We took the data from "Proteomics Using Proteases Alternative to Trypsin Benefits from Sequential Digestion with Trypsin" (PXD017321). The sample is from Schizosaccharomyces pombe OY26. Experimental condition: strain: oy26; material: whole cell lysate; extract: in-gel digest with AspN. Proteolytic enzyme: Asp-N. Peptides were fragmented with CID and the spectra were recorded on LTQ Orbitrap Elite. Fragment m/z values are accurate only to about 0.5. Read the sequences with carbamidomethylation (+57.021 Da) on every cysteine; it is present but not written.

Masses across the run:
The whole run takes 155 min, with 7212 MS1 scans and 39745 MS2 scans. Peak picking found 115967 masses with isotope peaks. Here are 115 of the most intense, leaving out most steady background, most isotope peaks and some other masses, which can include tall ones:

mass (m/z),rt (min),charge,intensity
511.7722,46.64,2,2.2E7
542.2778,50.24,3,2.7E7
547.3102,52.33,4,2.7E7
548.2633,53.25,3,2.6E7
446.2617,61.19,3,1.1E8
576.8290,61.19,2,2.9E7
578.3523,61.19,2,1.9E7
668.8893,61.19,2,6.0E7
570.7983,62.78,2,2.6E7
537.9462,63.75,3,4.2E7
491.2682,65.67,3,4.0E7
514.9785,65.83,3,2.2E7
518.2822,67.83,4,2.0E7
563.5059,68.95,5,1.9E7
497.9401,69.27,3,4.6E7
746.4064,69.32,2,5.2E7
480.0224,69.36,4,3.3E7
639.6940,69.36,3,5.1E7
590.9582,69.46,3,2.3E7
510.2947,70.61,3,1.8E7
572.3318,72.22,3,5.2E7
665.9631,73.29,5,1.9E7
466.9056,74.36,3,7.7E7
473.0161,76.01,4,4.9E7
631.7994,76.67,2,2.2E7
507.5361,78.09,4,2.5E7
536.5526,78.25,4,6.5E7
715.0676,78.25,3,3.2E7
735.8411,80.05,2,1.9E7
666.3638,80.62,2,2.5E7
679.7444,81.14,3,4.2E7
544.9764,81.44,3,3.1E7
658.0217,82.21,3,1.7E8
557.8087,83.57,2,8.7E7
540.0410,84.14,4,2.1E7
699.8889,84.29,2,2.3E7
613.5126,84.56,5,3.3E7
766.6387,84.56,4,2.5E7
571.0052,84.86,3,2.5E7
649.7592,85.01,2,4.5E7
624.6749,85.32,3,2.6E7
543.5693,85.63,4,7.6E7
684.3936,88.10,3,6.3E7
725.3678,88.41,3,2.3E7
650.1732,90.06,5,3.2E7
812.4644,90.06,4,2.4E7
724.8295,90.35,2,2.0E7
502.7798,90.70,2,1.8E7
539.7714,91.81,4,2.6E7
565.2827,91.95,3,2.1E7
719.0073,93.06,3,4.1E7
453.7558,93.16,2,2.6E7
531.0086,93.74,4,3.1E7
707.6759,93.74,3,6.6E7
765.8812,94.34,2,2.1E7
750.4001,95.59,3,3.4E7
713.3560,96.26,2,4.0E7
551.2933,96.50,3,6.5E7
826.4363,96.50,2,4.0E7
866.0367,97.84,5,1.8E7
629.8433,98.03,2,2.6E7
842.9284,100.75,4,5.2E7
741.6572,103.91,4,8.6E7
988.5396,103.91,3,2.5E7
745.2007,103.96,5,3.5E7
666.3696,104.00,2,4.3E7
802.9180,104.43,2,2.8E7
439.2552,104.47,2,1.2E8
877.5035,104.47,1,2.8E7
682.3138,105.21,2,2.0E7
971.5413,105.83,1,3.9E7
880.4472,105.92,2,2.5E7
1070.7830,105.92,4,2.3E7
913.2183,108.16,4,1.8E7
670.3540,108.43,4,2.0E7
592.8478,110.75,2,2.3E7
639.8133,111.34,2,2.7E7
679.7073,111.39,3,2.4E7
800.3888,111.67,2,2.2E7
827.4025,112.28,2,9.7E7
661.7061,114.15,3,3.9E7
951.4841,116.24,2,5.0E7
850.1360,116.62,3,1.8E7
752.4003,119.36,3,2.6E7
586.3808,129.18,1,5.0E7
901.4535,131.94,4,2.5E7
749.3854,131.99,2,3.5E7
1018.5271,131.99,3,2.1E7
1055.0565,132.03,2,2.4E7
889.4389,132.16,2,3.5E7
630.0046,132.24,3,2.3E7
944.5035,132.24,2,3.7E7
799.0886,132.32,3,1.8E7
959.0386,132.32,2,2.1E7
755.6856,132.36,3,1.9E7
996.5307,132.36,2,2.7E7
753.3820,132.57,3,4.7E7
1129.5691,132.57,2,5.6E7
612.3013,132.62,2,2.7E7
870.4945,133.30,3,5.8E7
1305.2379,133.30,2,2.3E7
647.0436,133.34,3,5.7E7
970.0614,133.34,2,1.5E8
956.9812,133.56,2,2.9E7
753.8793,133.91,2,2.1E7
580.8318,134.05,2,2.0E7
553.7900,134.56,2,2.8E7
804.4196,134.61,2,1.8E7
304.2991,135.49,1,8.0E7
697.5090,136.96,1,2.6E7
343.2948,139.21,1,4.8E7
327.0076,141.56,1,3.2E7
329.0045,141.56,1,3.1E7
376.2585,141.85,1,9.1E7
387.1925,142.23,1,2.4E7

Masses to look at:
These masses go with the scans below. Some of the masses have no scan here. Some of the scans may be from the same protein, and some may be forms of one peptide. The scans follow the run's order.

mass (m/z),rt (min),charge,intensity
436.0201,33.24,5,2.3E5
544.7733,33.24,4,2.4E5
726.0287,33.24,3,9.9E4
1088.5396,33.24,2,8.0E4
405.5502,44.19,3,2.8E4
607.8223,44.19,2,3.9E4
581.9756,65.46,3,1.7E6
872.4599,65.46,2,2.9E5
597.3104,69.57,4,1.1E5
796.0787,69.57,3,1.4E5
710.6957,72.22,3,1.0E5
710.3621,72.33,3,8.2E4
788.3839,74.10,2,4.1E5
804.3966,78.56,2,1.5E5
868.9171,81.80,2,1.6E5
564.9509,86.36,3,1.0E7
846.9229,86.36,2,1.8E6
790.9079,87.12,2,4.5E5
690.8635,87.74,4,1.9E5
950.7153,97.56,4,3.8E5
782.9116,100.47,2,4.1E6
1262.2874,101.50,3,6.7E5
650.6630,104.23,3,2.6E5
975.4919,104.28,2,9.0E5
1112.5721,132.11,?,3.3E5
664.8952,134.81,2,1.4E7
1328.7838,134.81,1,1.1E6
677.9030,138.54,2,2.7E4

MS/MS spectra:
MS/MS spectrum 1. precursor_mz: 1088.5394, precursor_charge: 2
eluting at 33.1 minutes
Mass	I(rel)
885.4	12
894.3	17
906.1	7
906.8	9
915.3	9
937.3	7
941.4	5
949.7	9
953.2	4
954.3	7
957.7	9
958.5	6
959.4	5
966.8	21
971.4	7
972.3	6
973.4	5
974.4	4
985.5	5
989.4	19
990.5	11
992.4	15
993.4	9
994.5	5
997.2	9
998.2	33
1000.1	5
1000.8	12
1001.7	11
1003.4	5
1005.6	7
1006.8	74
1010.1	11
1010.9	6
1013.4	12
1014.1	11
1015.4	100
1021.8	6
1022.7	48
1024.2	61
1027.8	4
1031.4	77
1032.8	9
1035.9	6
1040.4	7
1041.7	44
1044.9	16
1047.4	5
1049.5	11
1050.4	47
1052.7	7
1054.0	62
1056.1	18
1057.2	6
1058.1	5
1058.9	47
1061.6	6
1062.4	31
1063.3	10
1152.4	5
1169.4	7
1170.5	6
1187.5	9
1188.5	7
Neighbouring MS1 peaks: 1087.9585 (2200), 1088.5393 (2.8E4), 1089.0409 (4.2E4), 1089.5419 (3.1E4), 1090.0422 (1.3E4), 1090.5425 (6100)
Suggested sequence: DRMMNGKPKESRNQRSIE
Reliability: 90%
Fragment assignments: 989.4 -> y(8), 990.5 -> y(8) M+1, 1187.5 -> b(10), 1188.5 -> b(10) M+1

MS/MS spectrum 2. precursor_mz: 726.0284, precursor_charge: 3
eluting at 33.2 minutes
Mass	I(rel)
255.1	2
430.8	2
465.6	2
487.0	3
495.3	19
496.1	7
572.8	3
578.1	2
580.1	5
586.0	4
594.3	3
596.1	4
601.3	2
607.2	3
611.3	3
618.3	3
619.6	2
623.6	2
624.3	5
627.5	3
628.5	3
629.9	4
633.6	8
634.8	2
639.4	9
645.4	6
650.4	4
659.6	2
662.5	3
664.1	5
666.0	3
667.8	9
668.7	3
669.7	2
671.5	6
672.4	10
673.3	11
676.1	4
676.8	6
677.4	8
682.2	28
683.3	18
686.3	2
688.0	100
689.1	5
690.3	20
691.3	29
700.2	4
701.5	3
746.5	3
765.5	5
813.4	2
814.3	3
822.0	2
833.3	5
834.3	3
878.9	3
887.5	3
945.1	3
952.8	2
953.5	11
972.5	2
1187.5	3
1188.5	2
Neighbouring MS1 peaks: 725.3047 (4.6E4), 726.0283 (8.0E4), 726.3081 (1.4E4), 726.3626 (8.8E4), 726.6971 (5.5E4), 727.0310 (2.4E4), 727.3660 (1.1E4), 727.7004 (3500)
Suggested sequence: DRMMNGKPKESRNQRSIE
Reliability: 90%
Fragment assignments: 255.1 -> b(2)-NH3, 495.3 -> y(8) 2+, 594.3 -> b(10) 2+, 639.4 -> b(16) 3+, 672.4 -> y(11) 2+, 688.0 -> y(17) 3+, 746.5 -> y(6), 822.0 -> y(14) 2+, 833.3 -> b(7), 834.3 -> b(7) M+1, 887.5 -> y(15) 2+, 972.5 -> y(8)-NH3, 1187.5 -> b(10), 1188.5 -> b(10) M+1

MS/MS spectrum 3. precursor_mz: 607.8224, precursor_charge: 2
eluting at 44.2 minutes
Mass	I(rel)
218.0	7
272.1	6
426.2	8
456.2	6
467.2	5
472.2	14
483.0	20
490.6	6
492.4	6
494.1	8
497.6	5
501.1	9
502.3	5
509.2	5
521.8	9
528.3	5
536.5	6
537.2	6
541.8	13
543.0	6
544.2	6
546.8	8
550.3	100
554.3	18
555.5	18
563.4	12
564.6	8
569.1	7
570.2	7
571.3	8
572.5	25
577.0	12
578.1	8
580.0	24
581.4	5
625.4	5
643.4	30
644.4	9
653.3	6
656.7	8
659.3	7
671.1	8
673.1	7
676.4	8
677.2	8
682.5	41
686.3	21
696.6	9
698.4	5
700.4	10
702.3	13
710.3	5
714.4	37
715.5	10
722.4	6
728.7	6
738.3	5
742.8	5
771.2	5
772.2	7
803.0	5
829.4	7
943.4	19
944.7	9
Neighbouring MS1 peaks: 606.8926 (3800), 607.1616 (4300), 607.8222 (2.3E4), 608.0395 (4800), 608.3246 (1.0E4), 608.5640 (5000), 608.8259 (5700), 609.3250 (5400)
Suggested sequence: DGVNDAPSLKKA
Reliability: 99%
Fragment assignments: 218.0 -> y(2), 272.1 -> b(3), 472.2 -> y(9) 2+, 483.0 -> b(5)-H2O, 501.1 -> b(5), 521.8 -> y(10) 2+, 528.3 -> y(5)-H2O, 550.3 -> y(11) 2+, 563.4 -> b(11) 2+, 625.4 -> y(6)-H2O, 643.4 -> y(6), 644.4 -> y(6) M+1, 714.4 -> y(7), 715.5 -> y(7) M+1, 738.3 -> b(8)-H2O, 829.4 -> y(8), 943.4 -> y(9)

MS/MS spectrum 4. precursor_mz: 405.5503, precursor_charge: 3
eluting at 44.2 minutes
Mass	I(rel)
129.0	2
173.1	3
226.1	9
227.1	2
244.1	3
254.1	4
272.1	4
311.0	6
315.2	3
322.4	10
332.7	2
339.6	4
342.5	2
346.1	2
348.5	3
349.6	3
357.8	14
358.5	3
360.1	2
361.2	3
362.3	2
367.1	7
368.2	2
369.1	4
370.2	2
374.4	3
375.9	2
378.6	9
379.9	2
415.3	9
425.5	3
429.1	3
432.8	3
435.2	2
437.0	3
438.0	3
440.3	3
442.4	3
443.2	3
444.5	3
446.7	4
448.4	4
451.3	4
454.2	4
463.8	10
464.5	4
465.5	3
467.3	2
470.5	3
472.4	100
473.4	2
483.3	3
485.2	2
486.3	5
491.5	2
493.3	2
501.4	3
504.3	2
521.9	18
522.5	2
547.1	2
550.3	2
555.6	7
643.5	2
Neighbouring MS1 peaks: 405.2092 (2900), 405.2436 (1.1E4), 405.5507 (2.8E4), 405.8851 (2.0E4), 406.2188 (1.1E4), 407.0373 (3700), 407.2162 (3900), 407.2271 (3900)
The same neutral mass as scan 3, in a different charge state and at about the same time. Shared peaks include that scan's b(3), y(6), y(9) 2+ and y(10) 2+.
Suggested sequence: DGVNDAPSLKKA
Reliability: 99%
Fragment assignments: 173.1 -> b(2), 272.1 -> b(3), 322.4 -> y(6) 2+, 357.8 -> y(7) 2+, 378.6 -> b(8) 2+, 415.3 -> y(8) 2+, 472.4 -> y(9) 2+, 521.9 -> y(10) 2+, 643.5 -> y(6)

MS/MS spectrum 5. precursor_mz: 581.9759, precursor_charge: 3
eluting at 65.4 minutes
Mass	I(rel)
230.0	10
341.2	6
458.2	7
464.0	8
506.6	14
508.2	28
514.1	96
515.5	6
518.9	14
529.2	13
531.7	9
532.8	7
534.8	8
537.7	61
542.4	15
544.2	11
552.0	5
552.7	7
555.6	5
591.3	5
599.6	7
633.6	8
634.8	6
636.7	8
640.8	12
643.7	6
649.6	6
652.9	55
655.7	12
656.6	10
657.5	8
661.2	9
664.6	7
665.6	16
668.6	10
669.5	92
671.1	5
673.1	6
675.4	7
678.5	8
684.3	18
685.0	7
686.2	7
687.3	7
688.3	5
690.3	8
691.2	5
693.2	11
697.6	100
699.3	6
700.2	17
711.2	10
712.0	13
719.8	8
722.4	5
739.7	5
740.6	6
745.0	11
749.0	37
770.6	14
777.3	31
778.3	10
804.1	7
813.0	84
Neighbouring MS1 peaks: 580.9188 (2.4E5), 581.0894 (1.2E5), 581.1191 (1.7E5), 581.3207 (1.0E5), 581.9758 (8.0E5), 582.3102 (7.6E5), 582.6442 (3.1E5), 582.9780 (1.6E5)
Suggested sequence: DAPSLKKADTGIAVEGAT
Reliability: 99%
Fragment assignments: 230.0 -> y(3)-H2O, 464.0 -> b(9) 2+, 514.1 -> b(10) 2+ or y(16)-H2O 3+, 518.9 -> b(16) 3+, 529.2 -> y(6)-H2O, 599.6 -> b(12) 2+, 684.3 -> b(14) 2+, 749.0 -> b(15) 2+, 777.3 -> b(16) 2+, 813.0 -> b(17) 2+

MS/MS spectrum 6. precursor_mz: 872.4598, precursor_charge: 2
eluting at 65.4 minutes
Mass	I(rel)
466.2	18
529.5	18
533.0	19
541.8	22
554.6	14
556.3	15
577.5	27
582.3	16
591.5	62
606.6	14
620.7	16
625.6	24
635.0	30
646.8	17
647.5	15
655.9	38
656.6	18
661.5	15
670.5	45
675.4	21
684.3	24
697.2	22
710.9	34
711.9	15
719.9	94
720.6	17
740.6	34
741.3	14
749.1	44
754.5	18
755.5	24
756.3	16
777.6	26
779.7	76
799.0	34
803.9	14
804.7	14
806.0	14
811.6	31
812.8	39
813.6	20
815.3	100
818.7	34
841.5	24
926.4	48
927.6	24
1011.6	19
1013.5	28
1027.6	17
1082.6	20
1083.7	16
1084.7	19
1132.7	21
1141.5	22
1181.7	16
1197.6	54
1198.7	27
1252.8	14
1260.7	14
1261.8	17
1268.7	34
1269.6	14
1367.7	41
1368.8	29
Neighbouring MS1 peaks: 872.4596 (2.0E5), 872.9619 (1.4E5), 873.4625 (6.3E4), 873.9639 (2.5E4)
Suggested sequence: DAPSLKKADTGIAVEGAT
Reliability: 99%
Fragment assignments: 466.2 -> b(5)-H2O, 635.0 -> b(13) 2+, 740.6 -> b(7), 749.1 -> b(15) 2+, 779.7 -> y(16) 2+, 811.6 -> b(8), 815.3 -> y(17) 2+, 818.7 -> y(9), 926.4 -> b(9), 927.6 -> b(9) M+1, 1027.6 -> b(10), 1084.7 -> b(11), 1132.7 -> y(12), 1197.6 -> b(12), 1198.7 -> b(12) M+1, 1260.7 -> y(13), 1268.7 -> b(13), 1269.6 -> b(13) M+1, 1367.7 -> b(14), 1368.8 -> b(14) M+1

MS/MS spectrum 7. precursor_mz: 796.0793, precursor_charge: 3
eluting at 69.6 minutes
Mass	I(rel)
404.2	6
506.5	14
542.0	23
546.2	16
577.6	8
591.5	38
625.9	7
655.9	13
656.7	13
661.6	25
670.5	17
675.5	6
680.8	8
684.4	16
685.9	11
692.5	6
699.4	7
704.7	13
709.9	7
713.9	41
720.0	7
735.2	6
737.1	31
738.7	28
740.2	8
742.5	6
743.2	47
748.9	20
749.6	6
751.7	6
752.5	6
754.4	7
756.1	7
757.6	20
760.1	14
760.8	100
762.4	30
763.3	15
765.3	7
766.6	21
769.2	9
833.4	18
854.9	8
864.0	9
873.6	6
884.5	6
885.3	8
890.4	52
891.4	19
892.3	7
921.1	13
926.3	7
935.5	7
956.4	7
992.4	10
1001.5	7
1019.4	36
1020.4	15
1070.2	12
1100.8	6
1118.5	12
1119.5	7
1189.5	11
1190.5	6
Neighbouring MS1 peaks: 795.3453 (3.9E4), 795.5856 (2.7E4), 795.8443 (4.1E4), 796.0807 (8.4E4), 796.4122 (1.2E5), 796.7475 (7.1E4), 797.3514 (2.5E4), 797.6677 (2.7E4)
Against scan 5, the neutral mass is about 642.31 Da heavier. Shared peaks include scan 5's b(14) 2+ and b(15) 2+. Shifted by that mass, divided by the ion's charge: scan 5's b(12) 2+ to 921.1 (b(19) 2+ here).
Suggested sequence: DAPSLKKADTGIAVEGATDAARSAA
Reliability: 99%
Fragment assignments: 404.2 -> y(4), 546.2 -> y(6), 625.9 -> b(13)-H2O 2+, 675.5 -> b(14)-H2O 2+, 680.8 -> y(15) 2+, 684.4 -> b(14) 2+, 713.9 -> b(22) 3+, 743.2 -> b(23) 3+, 748.9 -> b(15) 2+, 762.4 -> y(8), 763.3 -> y(8) M+1, 766.6 -> b(24) 3+, 833.4 -> y(9), 854.9 -> b(18)-NH3 2+ or b(18)-H2O 2+, 890.4 -> y(10), 891.4 -> y(10) M+1, 921.1 -> b(19) 2+, 926.3 -> b(9), 956.4 -> b(20) 2+, 992.4 -> b(21) 2+, 1001.5 -> y(11)-H2O, 1019.4 -> y(11), 1020.4 -> y(11) M+1, 1070.2 -> b(22) 2+, 1100.8 -> y(23) 2+, 1118.5 -> y(12), 1119.5 -> y(12) M+1, 1189.5 -> y(13), 1190.5 -> y(13) M+1

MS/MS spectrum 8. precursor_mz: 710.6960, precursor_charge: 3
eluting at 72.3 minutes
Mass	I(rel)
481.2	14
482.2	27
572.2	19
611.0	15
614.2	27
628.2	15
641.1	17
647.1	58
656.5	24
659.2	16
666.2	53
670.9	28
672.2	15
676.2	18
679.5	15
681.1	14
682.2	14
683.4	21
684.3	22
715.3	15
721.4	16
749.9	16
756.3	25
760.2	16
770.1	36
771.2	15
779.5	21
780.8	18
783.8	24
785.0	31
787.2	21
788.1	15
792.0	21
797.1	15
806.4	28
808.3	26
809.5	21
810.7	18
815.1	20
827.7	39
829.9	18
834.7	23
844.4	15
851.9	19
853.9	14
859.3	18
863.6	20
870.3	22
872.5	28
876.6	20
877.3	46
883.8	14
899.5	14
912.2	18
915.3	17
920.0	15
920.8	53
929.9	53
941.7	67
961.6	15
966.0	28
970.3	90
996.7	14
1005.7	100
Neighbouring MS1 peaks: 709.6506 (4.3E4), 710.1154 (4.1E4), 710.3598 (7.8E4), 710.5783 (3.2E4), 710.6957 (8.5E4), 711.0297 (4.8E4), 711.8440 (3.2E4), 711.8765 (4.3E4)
Suggested sequence: DGVNDAPSLKKADTGIAVEGAT isolated at M+1
Reliability: 98%
Fragment assignments: 572.2 -> b(6), 656.5 -> b(13) 2+, 756.3 -> b(8), 779.5 -> y(16) 2+, 792.0 -> b(16) 2+, 815.1 -> y(17) 2+, 827.7 -> b(17) 2+, 872.5 -> y(18) 2+, 877.3 -> b(18) 2+, 929.9 -> y(19) 2+, 941.7 -> b(19) 2+, 970.3 -> b(20) 2+, 1005.7 -> b(21) 2+

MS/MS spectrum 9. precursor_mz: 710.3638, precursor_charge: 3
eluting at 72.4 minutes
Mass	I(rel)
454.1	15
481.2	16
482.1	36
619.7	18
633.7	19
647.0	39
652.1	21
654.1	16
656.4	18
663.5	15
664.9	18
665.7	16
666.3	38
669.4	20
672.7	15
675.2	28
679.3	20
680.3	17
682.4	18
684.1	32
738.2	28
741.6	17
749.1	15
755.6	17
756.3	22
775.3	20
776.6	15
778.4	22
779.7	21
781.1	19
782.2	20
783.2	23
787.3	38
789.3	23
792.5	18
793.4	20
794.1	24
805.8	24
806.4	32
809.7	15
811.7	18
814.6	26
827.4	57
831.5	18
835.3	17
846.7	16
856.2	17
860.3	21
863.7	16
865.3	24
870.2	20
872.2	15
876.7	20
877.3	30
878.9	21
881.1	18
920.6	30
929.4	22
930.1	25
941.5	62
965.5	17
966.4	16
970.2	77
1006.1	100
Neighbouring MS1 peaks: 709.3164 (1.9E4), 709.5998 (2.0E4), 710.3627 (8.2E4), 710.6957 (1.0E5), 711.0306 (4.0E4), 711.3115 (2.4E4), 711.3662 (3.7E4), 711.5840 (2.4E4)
Against scan 5, the neutral mass is about 385.16 Da heavier. Shifted by that mass, divided by the ion's charge: scan 5's b(9) 2+ to 656.4 (b(13) 2+ here), b(14) 2+ to 877.3 (b(18) 2+ here), b(15) 2+ to 941.5 (b(19) 2+ here), b(16) 2+ to 970.2 (b(20) 2+ here).
Suggested sequence: DGVNDAPSLKKADTGIAVEGAT
Reliability: 95%
Fragment assignments: 656.4 -> b(13) 2+, 669.4 -> b(7), 756.3 -> b(8), 779.7 -> y(16) 2+, 827.4 -> b(17) 2+, 877.3 -> b(18) 2+, 929.4 -> y(19) 2+, 941.5 -> b(19) 2+, 970.2 -> b(20) 2+

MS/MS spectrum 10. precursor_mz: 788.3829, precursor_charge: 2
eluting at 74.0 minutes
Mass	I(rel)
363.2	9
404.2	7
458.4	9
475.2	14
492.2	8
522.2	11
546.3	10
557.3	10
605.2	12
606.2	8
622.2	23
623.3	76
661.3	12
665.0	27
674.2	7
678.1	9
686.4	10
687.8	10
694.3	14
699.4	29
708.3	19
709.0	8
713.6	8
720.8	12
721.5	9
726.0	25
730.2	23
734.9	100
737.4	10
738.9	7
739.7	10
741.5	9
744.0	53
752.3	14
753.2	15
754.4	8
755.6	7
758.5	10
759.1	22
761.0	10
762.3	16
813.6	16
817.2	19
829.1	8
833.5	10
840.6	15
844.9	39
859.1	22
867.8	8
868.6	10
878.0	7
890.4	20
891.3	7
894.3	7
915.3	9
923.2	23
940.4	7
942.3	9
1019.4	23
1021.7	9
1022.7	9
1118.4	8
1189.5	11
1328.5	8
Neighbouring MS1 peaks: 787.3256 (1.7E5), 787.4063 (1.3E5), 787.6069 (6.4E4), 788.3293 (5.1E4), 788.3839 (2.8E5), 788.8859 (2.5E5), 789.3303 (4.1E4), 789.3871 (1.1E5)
Against scan 7, the neutral mass is about 810.46 Da lighter. Recurring here: that scan's y(4), y(6), y(8), y(9), y(10), y(11), y(12) and y(13). Moved by the same mass, divided by the ion's charge: scan 7's b(22) 2+ to 665.0 (b(14) 2+ here).
Suggested sequence: DTGIAVEGATDAARSAA
Reliability: 99%
Fragment assignments: 404.2 -> y(4), 475.2 -> y(5), 546.3 -> y(6), 557.3 -> b(6), 661.3 -> y(7), 665.0 -> b(14) 2+, 686.4 -> b(7), 734.9 -> b(16)-H2O 2+, 744.0 -> b(16) 2+, 762.3 -> y(8), 833.5 -> y(9), 890.4 -> y(10), 891.3 -> y(10) M+1, 915.3 -> b(10), 1019.4 -> y(11), 1118.4 -> y(12), 1189.5 -> y(13), 1328.5 -> b(14)

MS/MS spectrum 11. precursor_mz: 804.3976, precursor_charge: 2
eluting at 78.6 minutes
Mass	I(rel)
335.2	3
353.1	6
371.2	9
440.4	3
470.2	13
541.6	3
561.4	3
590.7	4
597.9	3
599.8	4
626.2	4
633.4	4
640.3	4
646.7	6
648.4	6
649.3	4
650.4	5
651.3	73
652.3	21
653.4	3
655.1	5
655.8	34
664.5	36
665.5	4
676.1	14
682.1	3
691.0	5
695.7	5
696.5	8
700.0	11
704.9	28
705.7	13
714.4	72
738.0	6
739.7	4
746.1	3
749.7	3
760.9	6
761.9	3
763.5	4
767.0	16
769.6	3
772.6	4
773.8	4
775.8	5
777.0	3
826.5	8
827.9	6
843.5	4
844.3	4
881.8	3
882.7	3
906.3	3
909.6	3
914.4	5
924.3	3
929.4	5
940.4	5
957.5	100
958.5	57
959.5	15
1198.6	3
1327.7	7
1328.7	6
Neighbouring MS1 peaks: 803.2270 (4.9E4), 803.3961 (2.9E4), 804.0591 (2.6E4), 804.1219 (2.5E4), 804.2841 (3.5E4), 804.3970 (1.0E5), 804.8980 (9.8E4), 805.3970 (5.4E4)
Suggested sequence: RLGLTGGGNMPGSEVY
Reliability: 99%
Fragment assignments: 440.4 -> b(4), 633.4 -> y(6)-H2O, 651.3 -> y(6), 652.3 -> y(6) M+1, 664.5 -> b(14) 2+, 704.9 -> b(15)-H2O 2+, 826.5 -> b(9), 940.4 -> b(10)-NH3, 957.5 -> b(10), 958.5 -> b(10) M+1, 1198.6 -> b(13), 1327.7 -> b(14), 1328.7 -> b(14) M+1

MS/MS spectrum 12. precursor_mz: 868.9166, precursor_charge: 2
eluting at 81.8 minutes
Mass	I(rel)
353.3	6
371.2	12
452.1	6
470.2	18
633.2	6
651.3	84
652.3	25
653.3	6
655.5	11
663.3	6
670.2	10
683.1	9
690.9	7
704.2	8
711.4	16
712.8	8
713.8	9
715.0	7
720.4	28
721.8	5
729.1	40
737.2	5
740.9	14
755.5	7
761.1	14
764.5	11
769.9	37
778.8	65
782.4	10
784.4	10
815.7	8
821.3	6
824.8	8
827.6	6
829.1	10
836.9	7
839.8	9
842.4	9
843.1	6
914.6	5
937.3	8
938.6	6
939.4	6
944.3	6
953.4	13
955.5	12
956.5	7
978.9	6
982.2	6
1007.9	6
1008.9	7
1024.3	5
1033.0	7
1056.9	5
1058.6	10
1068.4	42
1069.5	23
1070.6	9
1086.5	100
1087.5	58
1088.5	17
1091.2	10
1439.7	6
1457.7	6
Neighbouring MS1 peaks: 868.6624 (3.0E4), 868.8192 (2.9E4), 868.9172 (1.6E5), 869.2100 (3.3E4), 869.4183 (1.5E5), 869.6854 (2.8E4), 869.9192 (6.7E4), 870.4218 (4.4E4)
Against scan 11, this peptide measures about 129.04 Da heavier. Recurring here: that scan's y(6). Shifted by that mass, divided by the ion's charge: that scan's b(9) to 955.5 (b(10) here), b(10) to 1086.5 (b(11) here), b(14) 2+ to 729.1 (b(15) 2+ here).
Suggested sequence: ERLGLTGGGNMPGSEVY
Reliability: 90%
Fragment assignments: 371.2 -> a(3), 633.2 -> y(6)-H2O, 651.3 -> y(6), 670.2 -> b(6), 729.1 -> b(15) 2+, 778.8 -> b(16) 2+, 782.4 -> y(7), 784.4 -> b(8), 953.4 -> y(9), 955.5 -> b(10), 956.5 -> b(10) M+1, 1068.4 -> b(11)-H2O, 1086.5 -> b(11), 1087.5 -> b(11) M+1, 1439.7 -> b(15)-NH3

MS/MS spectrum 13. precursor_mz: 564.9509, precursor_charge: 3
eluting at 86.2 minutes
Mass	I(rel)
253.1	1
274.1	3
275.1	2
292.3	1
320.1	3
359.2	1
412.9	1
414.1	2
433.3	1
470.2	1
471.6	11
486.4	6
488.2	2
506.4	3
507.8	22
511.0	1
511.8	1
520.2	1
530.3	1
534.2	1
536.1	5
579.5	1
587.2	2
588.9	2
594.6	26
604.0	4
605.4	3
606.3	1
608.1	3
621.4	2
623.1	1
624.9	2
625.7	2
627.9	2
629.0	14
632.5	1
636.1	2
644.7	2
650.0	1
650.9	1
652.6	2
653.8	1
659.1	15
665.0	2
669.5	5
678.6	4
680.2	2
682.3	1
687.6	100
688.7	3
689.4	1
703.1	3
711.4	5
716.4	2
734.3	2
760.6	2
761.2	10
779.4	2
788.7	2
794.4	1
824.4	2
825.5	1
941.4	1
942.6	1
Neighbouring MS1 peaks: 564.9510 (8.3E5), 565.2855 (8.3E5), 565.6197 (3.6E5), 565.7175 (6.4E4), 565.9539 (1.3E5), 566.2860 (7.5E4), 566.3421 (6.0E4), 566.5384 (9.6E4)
Suggested sequence: DGFGEVFPQHKYAVV
Reliability: 99%
Fragment assignments: 320.1 -> b(3), 471.6 -> y(8) 2+, 488.2 -> b(5)-H2O, 506.4 -> b(5), 507.8 -> y(13) 3+, 594.6 -> y(10) 2+, 605.4 -> b(6), 606.3 -> b(6) M+1, 659.1 -> y(11) 2+, 678.6 -> y(12)-H2O 2+, 687.6 -> y(12) 2+, 761.2 -> y(13) 2+, 788.7 -> b(14) 2+

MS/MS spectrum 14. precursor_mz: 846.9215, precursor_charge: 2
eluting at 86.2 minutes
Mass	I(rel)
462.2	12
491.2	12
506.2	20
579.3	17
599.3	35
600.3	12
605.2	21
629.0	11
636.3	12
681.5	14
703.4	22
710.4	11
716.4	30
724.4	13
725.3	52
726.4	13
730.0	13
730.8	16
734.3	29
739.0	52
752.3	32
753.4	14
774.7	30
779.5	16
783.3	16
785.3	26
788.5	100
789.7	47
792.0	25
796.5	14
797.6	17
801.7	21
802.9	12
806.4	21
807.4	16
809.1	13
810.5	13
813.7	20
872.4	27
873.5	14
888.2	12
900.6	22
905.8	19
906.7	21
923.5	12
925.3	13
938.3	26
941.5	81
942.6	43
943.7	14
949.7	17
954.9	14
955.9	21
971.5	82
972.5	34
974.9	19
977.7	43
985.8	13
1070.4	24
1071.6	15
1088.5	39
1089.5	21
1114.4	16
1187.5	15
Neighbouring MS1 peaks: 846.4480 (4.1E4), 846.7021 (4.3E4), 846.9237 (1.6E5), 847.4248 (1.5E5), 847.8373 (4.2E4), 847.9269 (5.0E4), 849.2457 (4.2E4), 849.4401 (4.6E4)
The same neutral mass as scan 13, in a different charge state and at about the same time. Recurring here: scan 13's b(5), b(6) and b(14) 2+.
Suggested sequence: DGFGEVFPQHKYAVV
Reliability: 99%
Fragment assignments: 506.2 -> b(5), 579.3 -> y(5), 605.2 -> b(6), 716.4 -> y(6), 734.3 -> b(7)-H2O, 739.0 -> b(13) 2+, 752.3 -> b(7), 753.4 -> b(7) M+1, 788.5 -> b(14) 2+, 941.5 -> y(8), 942.6 -> y(8) M+1, 1088.5 -> y(9), 1089.5 -> y(9) M+1, 1114.4 -> b(10), 1187.5 -> y(10)

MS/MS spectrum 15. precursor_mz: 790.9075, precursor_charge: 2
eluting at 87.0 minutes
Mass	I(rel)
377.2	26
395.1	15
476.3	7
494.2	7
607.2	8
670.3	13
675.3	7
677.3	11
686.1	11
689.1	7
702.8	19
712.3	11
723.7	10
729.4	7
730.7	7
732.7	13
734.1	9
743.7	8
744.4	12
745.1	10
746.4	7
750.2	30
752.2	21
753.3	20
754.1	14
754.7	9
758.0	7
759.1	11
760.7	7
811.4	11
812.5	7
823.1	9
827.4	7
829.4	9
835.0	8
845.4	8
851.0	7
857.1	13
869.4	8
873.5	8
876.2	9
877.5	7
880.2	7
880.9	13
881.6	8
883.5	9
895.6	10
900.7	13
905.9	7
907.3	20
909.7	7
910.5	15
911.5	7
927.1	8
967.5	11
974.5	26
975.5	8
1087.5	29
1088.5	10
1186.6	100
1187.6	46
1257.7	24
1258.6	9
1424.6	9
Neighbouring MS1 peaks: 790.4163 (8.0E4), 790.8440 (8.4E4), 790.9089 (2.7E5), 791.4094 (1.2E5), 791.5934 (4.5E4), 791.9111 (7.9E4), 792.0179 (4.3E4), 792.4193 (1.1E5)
Suggested sequence: DILQQRGYLVAM[+15.9949]TG
Reliability: 99%
Fragment assignments: 377.2 -> y(4)-H2O, 395.1 -> y(4), 476.3 -> y(5)-H2O, 494.2 -> y(5), 607.2 -> y(6), 702.8 -> b(12) 2+, 811.4 -> b(7), 812.5 -> b(7) M+1, 827.4 -> y(8), 974.5 -> b(8), 975.5 -> b(8) M+1, 1087.5 -> b(9), 1088.5 -> b(9) M+1, 1186.6 -> b(10), 1187.6 -> b(10) M+1, 1257.7 -> b(11), 1258.6 -> b(11) M+1

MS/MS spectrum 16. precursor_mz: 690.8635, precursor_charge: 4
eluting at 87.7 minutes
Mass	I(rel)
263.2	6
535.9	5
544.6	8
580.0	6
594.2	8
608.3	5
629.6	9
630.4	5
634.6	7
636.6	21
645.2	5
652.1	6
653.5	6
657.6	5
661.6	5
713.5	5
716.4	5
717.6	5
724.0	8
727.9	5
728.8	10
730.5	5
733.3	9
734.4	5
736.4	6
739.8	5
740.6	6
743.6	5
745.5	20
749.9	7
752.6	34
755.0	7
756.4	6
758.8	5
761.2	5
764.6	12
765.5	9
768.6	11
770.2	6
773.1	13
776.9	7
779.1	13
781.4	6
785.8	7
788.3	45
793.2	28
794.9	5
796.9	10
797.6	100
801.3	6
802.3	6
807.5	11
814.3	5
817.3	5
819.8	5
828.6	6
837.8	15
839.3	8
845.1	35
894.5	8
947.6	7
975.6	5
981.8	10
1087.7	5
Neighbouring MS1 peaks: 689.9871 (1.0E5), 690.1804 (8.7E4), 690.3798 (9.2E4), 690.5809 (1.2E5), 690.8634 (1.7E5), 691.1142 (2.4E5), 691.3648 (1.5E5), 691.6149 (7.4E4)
Suggested sequence: DILQQRGYLVAMTGDGVNDAPSLKKA
Reliability: 90%
Fragment assignments: 544.6 -> b(9) 2+, 629.6 -> b(11) 2+, 636.6 -> y(13) 2+, 745.5 -> b(13) 2+, 752.6 -> y(15) 2+, 764.6 -> y(22) 3+, 779.1 -> y(16)-H2O 2+, 788.3 -> y(16) 2+, 837.8 -> y(17) 2+, 845.1 -> y(24) 3+, 894.5 -> y(18) 2+, 975.6 -> y(19) 2+, 1087.7 -> b(9)

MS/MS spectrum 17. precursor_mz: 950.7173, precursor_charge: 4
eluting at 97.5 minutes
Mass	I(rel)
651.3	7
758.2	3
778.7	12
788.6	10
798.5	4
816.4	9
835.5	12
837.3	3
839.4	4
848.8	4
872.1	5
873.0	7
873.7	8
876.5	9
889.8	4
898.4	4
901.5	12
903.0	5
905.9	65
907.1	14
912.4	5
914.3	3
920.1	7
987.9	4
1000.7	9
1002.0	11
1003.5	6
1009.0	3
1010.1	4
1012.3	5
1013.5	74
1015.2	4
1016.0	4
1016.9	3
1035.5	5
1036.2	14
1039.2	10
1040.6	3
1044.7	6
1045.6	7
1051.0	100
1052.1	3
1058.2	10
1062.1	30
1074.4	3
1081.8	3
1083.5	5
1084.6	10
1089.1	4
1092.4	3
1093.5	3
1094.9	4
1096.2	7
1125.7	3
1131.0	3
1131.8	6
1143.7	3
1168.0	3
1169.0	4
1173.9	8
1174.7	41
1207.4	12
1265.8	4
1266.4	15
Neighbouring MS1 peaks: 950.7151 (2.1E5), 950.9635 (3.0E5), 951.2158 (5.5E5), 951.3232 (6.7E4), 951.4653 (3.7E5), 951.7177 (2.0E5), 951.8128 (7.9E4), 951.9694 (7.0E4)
Suggested sequence: DIAKETARQLGMGTNIYNAERLGLTGGGNM[+15.9949]PGSEVY
Reliability: 85%
Fragment assignments: 651.3 -> y(6), 778.7 -> b(21) 3+, 816.4 -> b(22) 3+, 1013.5 -> b(9), 1051.0 -> y(20) 2+, 1083.5 -> y(11)

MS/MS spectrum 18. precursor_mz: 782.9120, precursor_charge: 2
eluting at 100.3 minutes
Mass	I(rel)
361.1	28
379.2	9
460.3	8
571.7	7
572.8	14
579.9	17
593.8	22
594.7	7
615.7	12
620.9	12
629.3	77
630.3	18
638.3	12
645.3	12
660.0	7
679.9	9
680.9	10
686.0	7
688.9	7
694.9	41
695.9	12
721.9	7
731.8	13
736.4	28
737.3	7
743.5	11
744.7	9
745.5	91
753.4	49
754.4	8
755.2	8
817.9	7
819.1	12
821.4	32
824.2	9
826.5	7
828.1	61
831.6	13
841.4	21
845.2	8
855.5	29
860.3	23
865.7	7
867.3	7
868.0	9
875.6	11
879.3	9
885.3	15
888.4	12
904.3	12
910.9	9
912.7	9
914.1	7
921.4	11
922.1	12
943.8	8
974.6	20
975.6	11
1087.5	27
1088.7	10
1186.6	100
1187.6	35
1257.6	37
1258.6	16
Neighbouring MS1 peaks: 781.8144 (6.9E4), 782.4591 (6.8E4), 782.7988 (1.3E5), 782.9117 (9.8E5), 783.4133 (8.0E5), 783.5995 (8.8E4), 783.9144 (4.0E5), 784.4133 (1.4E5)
Relative to scan 15, this peptide measures about 15.99 Da lighter. Recurring here: that scan's b(8), b(9), b(10) and b(11). Moved by the same mass, divided by the ion's charge: that scan's b(12) 2+ to 694.9, y(4) to 379.2.
Suggested sequence: DILQQRGYLVAMTG
Reliability: 99%
Fragment assignments: 361.1 -> y(4)-H2O, 379.2 -> y(4), 629.3 -> b(11) 2+, 660.0 -> y(12)-H2O 2+, 694.9 -> b(12) 2+, 736.4 -> b(6)-H2O or y(7)-H2O, 745.5 -> b(13) 2+, 974.6 -> b(8), 975.6 -> b(8) M+1, 1087.5 -> b(9), 1088.7 -> b(9) M+1, 1186.6 -> b(10), 1187.6 -> b(10) M+1, 1257.6 -> b(11), 1258.6 -> b(11) M+1

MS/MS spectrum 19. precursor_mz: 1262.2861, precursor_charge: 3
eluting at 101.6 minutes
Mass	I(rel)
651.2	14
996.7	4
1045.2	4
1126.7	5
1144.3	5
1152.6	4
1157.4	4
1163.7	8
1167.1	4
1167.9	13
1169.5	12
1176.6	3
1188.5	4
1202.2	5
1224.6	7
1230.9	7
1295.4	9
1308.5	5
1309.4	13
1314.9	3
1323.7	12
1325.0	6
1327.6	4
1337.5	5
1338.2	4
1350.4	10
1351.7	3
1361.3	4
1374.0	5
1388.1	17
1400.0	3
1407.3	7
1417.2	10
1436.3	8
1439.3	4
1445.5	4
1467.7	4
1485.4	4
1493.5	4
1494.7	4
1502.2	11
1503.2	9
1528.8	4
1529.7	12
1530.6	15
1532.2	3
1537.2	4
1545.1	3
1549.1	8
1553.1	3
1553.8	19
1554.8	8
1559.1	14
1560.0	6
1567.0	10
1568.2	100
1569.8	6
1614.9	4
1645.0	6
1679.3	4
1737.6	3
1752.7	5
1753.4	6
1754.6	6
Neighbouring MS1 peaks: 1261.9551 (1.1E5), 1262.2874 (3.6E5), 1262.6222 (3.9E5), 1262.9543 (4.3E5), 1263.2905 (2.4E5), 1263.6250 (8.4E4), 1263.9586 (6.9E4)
Suggested sequence: DIAKETARQLGMGTNIYNAER[+0.9840]LGLTGGGNMPGSEVY
Reliability: 25%
Lower-ranked matches: DIAKETARQLGMGTN[+0.9840]IYNAERLGLTGGGNMPGSEVY - 15%; DIAKETARQLGMGTNIYNAERLGLTGGGN[+0.9840]MPGSEVY - 15%; DIAKETARQLGMGTNIYN[+0.9840]AERLGLTGGGNMPGSEVY - 15%
These differ only in where the modification sits.
Fragment assignments, taking the likeliest candidate: 651.2 -> y(6), 1126.7 -> b(10), 1167.9 -> b(21) 2+, 1309.4 -> b(24) 2+, 1388.1 -> b(26) 2+, 1417.2 -> b(27) 2+, 1445.5 -> b(28) 2+, 1502.2 -> b(29) 2+, 1528.8 -> y(29) 2+, 1568.2 -> b(30) 2+, 1569.8 -> b(15)-NH3, 1614.9 -> y(31) 2+, 1645.0 -> b(32) 2+

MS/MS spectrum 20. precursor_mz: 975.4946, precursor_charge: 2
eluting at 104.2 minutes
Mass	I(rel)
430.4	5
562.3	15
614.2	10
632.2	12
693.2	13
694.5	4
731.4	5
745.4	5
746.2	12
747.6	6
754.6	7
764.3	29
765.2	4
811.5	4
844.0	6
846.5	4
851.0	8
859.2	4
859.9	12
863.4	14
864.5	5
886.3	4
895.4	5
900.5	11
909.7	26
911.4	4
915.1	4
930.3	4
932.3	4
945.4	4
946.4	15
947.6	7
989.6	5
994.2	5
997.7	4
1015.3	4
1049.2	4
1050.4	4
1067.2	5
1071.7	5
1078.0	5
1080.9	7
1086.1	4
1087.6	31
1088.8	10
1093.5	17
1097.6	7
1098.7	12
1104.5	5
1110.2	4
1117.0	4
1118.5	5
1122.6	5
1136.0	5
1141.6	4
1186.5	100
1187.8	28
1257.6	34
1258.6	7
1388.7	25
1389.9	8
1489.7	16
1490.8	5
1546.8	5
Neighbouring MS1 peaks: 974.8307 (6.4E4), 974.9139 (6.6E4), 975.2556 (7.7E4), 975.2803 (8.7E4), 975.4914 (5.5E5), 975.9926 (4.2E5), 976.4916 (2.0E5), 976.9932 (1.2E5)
Compared with scan 18, this peptide measures about 385.17 Da heavier. The peaks in common include that scan's b(9), b(10) and b(11). Moved by the same mass: scan 18's y(4) to 764.3 (y(8) here).
Suggested sequence: DILQQRGYLVAMTGDGVN
Reliability: 99%
Fragment assignments: 562.3 -> y(6), 693.2 -> y(7), 746.2 -> y(8)-H2O, 764.3 -> y(8), 765.2 -> y(8) M+1, 811.5 -> b(7), 859.9 -> b(16) 2+, 863.4 -> y(9), 864.5 -> y(9) M+1, 900.5 -> b(17)-H2O 2+, 946.4 -> a(8), 1087.6 -> b(9), 1186.5 -> b(10), 1257.6 -> b(11), 1258.6 -> b(11) M+1, 1388.7 -> b(12), 1389.9 -> b(12) M+1, 1489.7 -> b(13), 1490.8 -> b(13) M+1, 1546.8 -> b(14)

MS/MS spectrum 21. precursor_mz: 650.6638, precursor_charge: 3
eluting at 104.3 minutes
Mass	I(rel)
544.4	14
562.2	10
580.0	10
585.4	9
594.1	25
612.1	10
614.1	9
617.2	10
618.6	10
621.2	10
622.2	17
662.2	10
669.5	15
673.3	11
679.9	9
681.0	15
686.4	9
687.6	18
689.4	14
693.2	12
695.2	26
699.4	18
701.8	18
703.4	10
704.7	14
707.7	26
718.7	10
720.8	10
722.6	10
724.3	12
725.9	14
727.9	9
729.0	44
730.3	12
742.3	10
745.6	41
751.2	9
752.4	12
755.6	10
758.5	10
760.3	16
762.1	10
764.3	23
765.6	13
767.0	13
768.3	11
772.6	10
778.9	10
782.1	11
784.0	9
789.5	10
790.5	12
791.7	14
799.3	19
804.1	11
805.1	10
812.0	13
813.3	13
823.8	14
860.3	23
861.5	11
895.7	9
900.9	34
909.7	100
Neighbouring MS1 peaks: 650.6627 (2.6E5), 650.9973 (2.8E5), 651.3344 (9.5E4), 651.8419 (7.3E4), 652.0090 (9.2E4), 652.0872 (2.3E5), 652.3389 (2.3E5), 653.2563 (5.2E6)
The same neutral mass as scan 20, at another charge and at about the same time. Shared peaks include scan 20's y(6), y(7) and y(8).
Suggested sequence: DILQQRGYLVAMTGDGVN
Reliability: 99%
Fragment assignments: 562.2 -> y(6), 693.2 -> y(7), 745.6 -> b(13) 2+, 764.3 -> y(8), 909.7 -> b(17) 2+

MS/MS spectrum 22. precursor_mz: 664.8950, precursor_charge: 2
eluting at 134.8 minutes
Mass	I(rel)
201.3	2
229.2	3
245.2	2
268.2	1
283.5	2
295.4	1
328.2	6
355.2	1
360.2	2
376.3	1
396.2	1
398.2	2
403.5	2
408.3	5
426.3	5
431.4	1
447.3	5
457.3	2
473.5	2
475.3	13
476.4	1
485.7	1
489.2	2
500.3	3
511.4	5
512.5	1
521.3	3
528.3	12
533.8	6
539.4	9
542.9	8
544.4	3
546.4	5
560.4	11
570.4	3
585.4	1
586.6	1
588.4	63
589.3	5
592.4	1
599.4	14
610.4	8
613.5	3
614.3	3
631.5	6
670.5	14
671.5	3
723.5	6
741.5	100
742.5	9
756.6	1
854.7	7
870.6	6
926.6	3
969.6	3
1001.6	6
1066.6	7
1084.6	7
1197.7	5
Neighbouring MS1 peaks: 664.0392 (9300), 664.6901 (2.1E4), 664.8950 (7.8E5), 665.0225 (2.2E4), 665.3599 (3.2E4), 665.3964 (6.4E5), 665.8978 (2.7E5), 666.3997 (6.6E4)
Suggested sequence: DIVFLAPGLSAII
Reliability: 99%
Fragment assignments: 201.3 -> a(2), 229.2 -> b(2), 245.2 -> y(2), 328.2 -> b(3), 447.3 -> a(4), 457.3 -> b(4)-H2O, 475.3 -> b(4), 476.4 -> b(4) M+1, 560.4 -> a(5), 570.4 -> b(5)-H2O, 588.4 -> b(5), 589.3 -> b(5) M+1, 631.5 -> a(6), 670.5 -> y(7), 671.5 -> y(7) M+1, 723.5 -> y(8)-H2O, 741.5 -> y(8), 742.5 -> y(8) M+1, 854.7 -> y(9), 926.6 -> b(9), 1001.6 -> y(10), 1066.6 -> b(11)-H2O, 1084.6 -> b(11), 1197.7 -> b(12)

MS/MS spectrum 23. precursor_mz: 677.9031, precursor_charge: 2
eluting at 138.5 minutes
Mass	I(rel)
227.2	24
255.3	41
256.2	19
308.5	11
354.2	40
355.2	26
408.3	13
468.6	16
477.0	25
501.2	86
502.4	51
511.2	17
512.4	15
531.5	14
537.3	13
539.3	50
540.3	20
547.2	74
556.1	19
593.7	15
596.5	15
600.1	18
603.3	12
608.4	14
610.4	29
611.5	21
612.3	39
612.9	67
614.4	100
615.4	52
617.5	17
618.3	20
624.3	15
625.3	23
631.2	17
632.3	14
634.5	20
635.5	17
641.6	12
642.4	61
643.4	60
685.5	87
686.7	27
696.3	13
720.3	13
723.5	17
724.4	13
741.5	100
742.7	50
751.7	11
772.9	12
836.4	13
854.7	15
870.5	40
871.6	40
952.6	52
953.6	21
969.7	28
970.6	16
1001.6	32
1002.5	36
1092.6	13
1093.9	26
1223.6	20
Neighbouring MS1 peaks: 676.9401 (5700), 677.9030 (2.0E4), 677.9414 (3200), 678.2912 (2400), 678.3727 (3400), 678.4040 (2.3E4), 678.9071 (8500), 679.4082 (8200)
Compared with scan 22, the neutral mass is about 26.02 Da heavier. Shared peaks include scan 22's y(8), y(9) and y(10). Shifted by that mass: that scan's b(2) to 255.3, b(3) to 354.2, b(4) to 501.2, b(5) to 614.4, b(9) to 952.6.
Suggested sequence: [+26.0157]-DIVFLAPGLSAII
Reliability: 90%
Fragment assignments: 227.2 -> a(2) or y(2)-H2O, 255.3 -> b(2), 354.2 -> b(3), 501.2 -> b(4), 596.5 -> b(5)-H2O, 614.4 -> b(5), 615.4 -> b(5) M+1, 685.5 -> b(6), 686.7 -> b(6) M+1, 723.5 -> y(8)-H2O, 741.5 -> y(8), 854.7 -> y(9), 952.6 -> b(9), 953.6 -> b(9) M+1, 1001.6 -> y(10), 1092.6 -> b(11)-H2O, 1223.6 -> b(12)

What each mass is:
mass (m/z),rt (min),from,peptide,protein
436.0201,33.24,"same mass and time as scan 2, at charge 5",DRMMNGKPKESRNQRSIE,pma1
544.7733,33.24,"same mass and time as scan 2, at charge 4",DRMMNGKPKESRNQRSIE,pma1
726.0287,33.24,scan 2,DRMMNGKPKESRNQRSIE,pma1
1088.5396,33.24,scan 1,DRMMNGKPKESRNQRSIE,pma1
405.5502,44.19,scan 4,DGVNDAPSLKKA,pma1 (or a close relative)
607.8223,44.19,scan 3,DGVNDAPSLKKA,pma1 (or a close relative)
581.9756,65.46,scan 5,DAPSLKKADTGIAVEGAT,pma1
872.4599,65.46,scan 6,DAPSLKKADTGIAVEGAT,pma1
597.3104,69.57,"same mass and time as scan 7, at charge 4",DAPSLKKADTGIAVEGATDAARSAA,pma1
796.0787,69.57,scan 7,DAPSLKKADTGIAVEGATDAARSAA,pma1
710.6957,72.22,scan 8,DGVNDAPSLKKADTGIAVEGAT isolated at M+1,pma1
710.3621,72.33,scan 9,DGVNDAPSLKKADTGIAVEGAT,pma1
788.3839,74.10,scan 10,DTGIAVEGATDAARSAA,pma1
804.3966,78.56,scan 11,RLGLTGGGNMPGSEVY,pma1
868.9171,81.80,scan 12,ERLGLTGGGNMPGSEVY,pma1
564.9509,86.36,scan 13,DGFGEVFPQHKYAVV,pma1
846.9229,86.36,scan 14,DGFGEVFPQHKYAVV,pma1
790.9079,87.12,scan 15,DILQQRGYLVAM[+15.9949]TG,pma1 (or a close relative)
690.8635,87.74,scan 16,DILQQRGYLVAMTGDGVNDAPSLKKA,pma1 (or a close relative)
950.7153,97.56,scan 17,DIAKETARQLGMGTNIYNAERLGLTGGGNM[+15.9949]PGSEVY,pma1
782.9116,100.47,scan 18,DILQQRGYLVAMTG,pma1 (or a close relative)
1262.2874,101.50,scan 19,DIAKETARQLGMGTNIYNAER[+0.9840]LGLTGGGNMPGSEVY (only a guess),"pma1, if the peptide is right"
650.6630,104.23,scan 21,DILQQRGYLVAMTGDGVN,pma1 (or a close relative)
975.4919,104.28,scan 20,DILQQRGYLVAMTGDGVN,pma1 (or a close relative)
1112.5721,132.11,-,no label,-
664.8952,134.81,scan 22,DIVFLAPGLSAII,pma1 (or a close relative)
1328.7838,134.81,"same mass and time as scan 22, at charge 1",DIVFLAPGLSAII,pma1 (or a close relative)
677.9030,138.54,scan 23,[+26.0157]-DIVFLAPGLSAII,pma1 (or a close relative)

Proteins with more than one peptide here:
- Scans 1, 2, 3, 4, 5, 6, 7, 8, 9, 10, 11, 12, 13, 14, 15, 16, 17, 18, 20, 21, 22 and 23: 14 peptides of Plasma membrane ATPase 1 (pma1, P09627). These scans cover residues 561-596, 603-673 and 884-901 of its 919 residues. 5 of the peptides could also come from a close relative. Scan 19 may belong here too.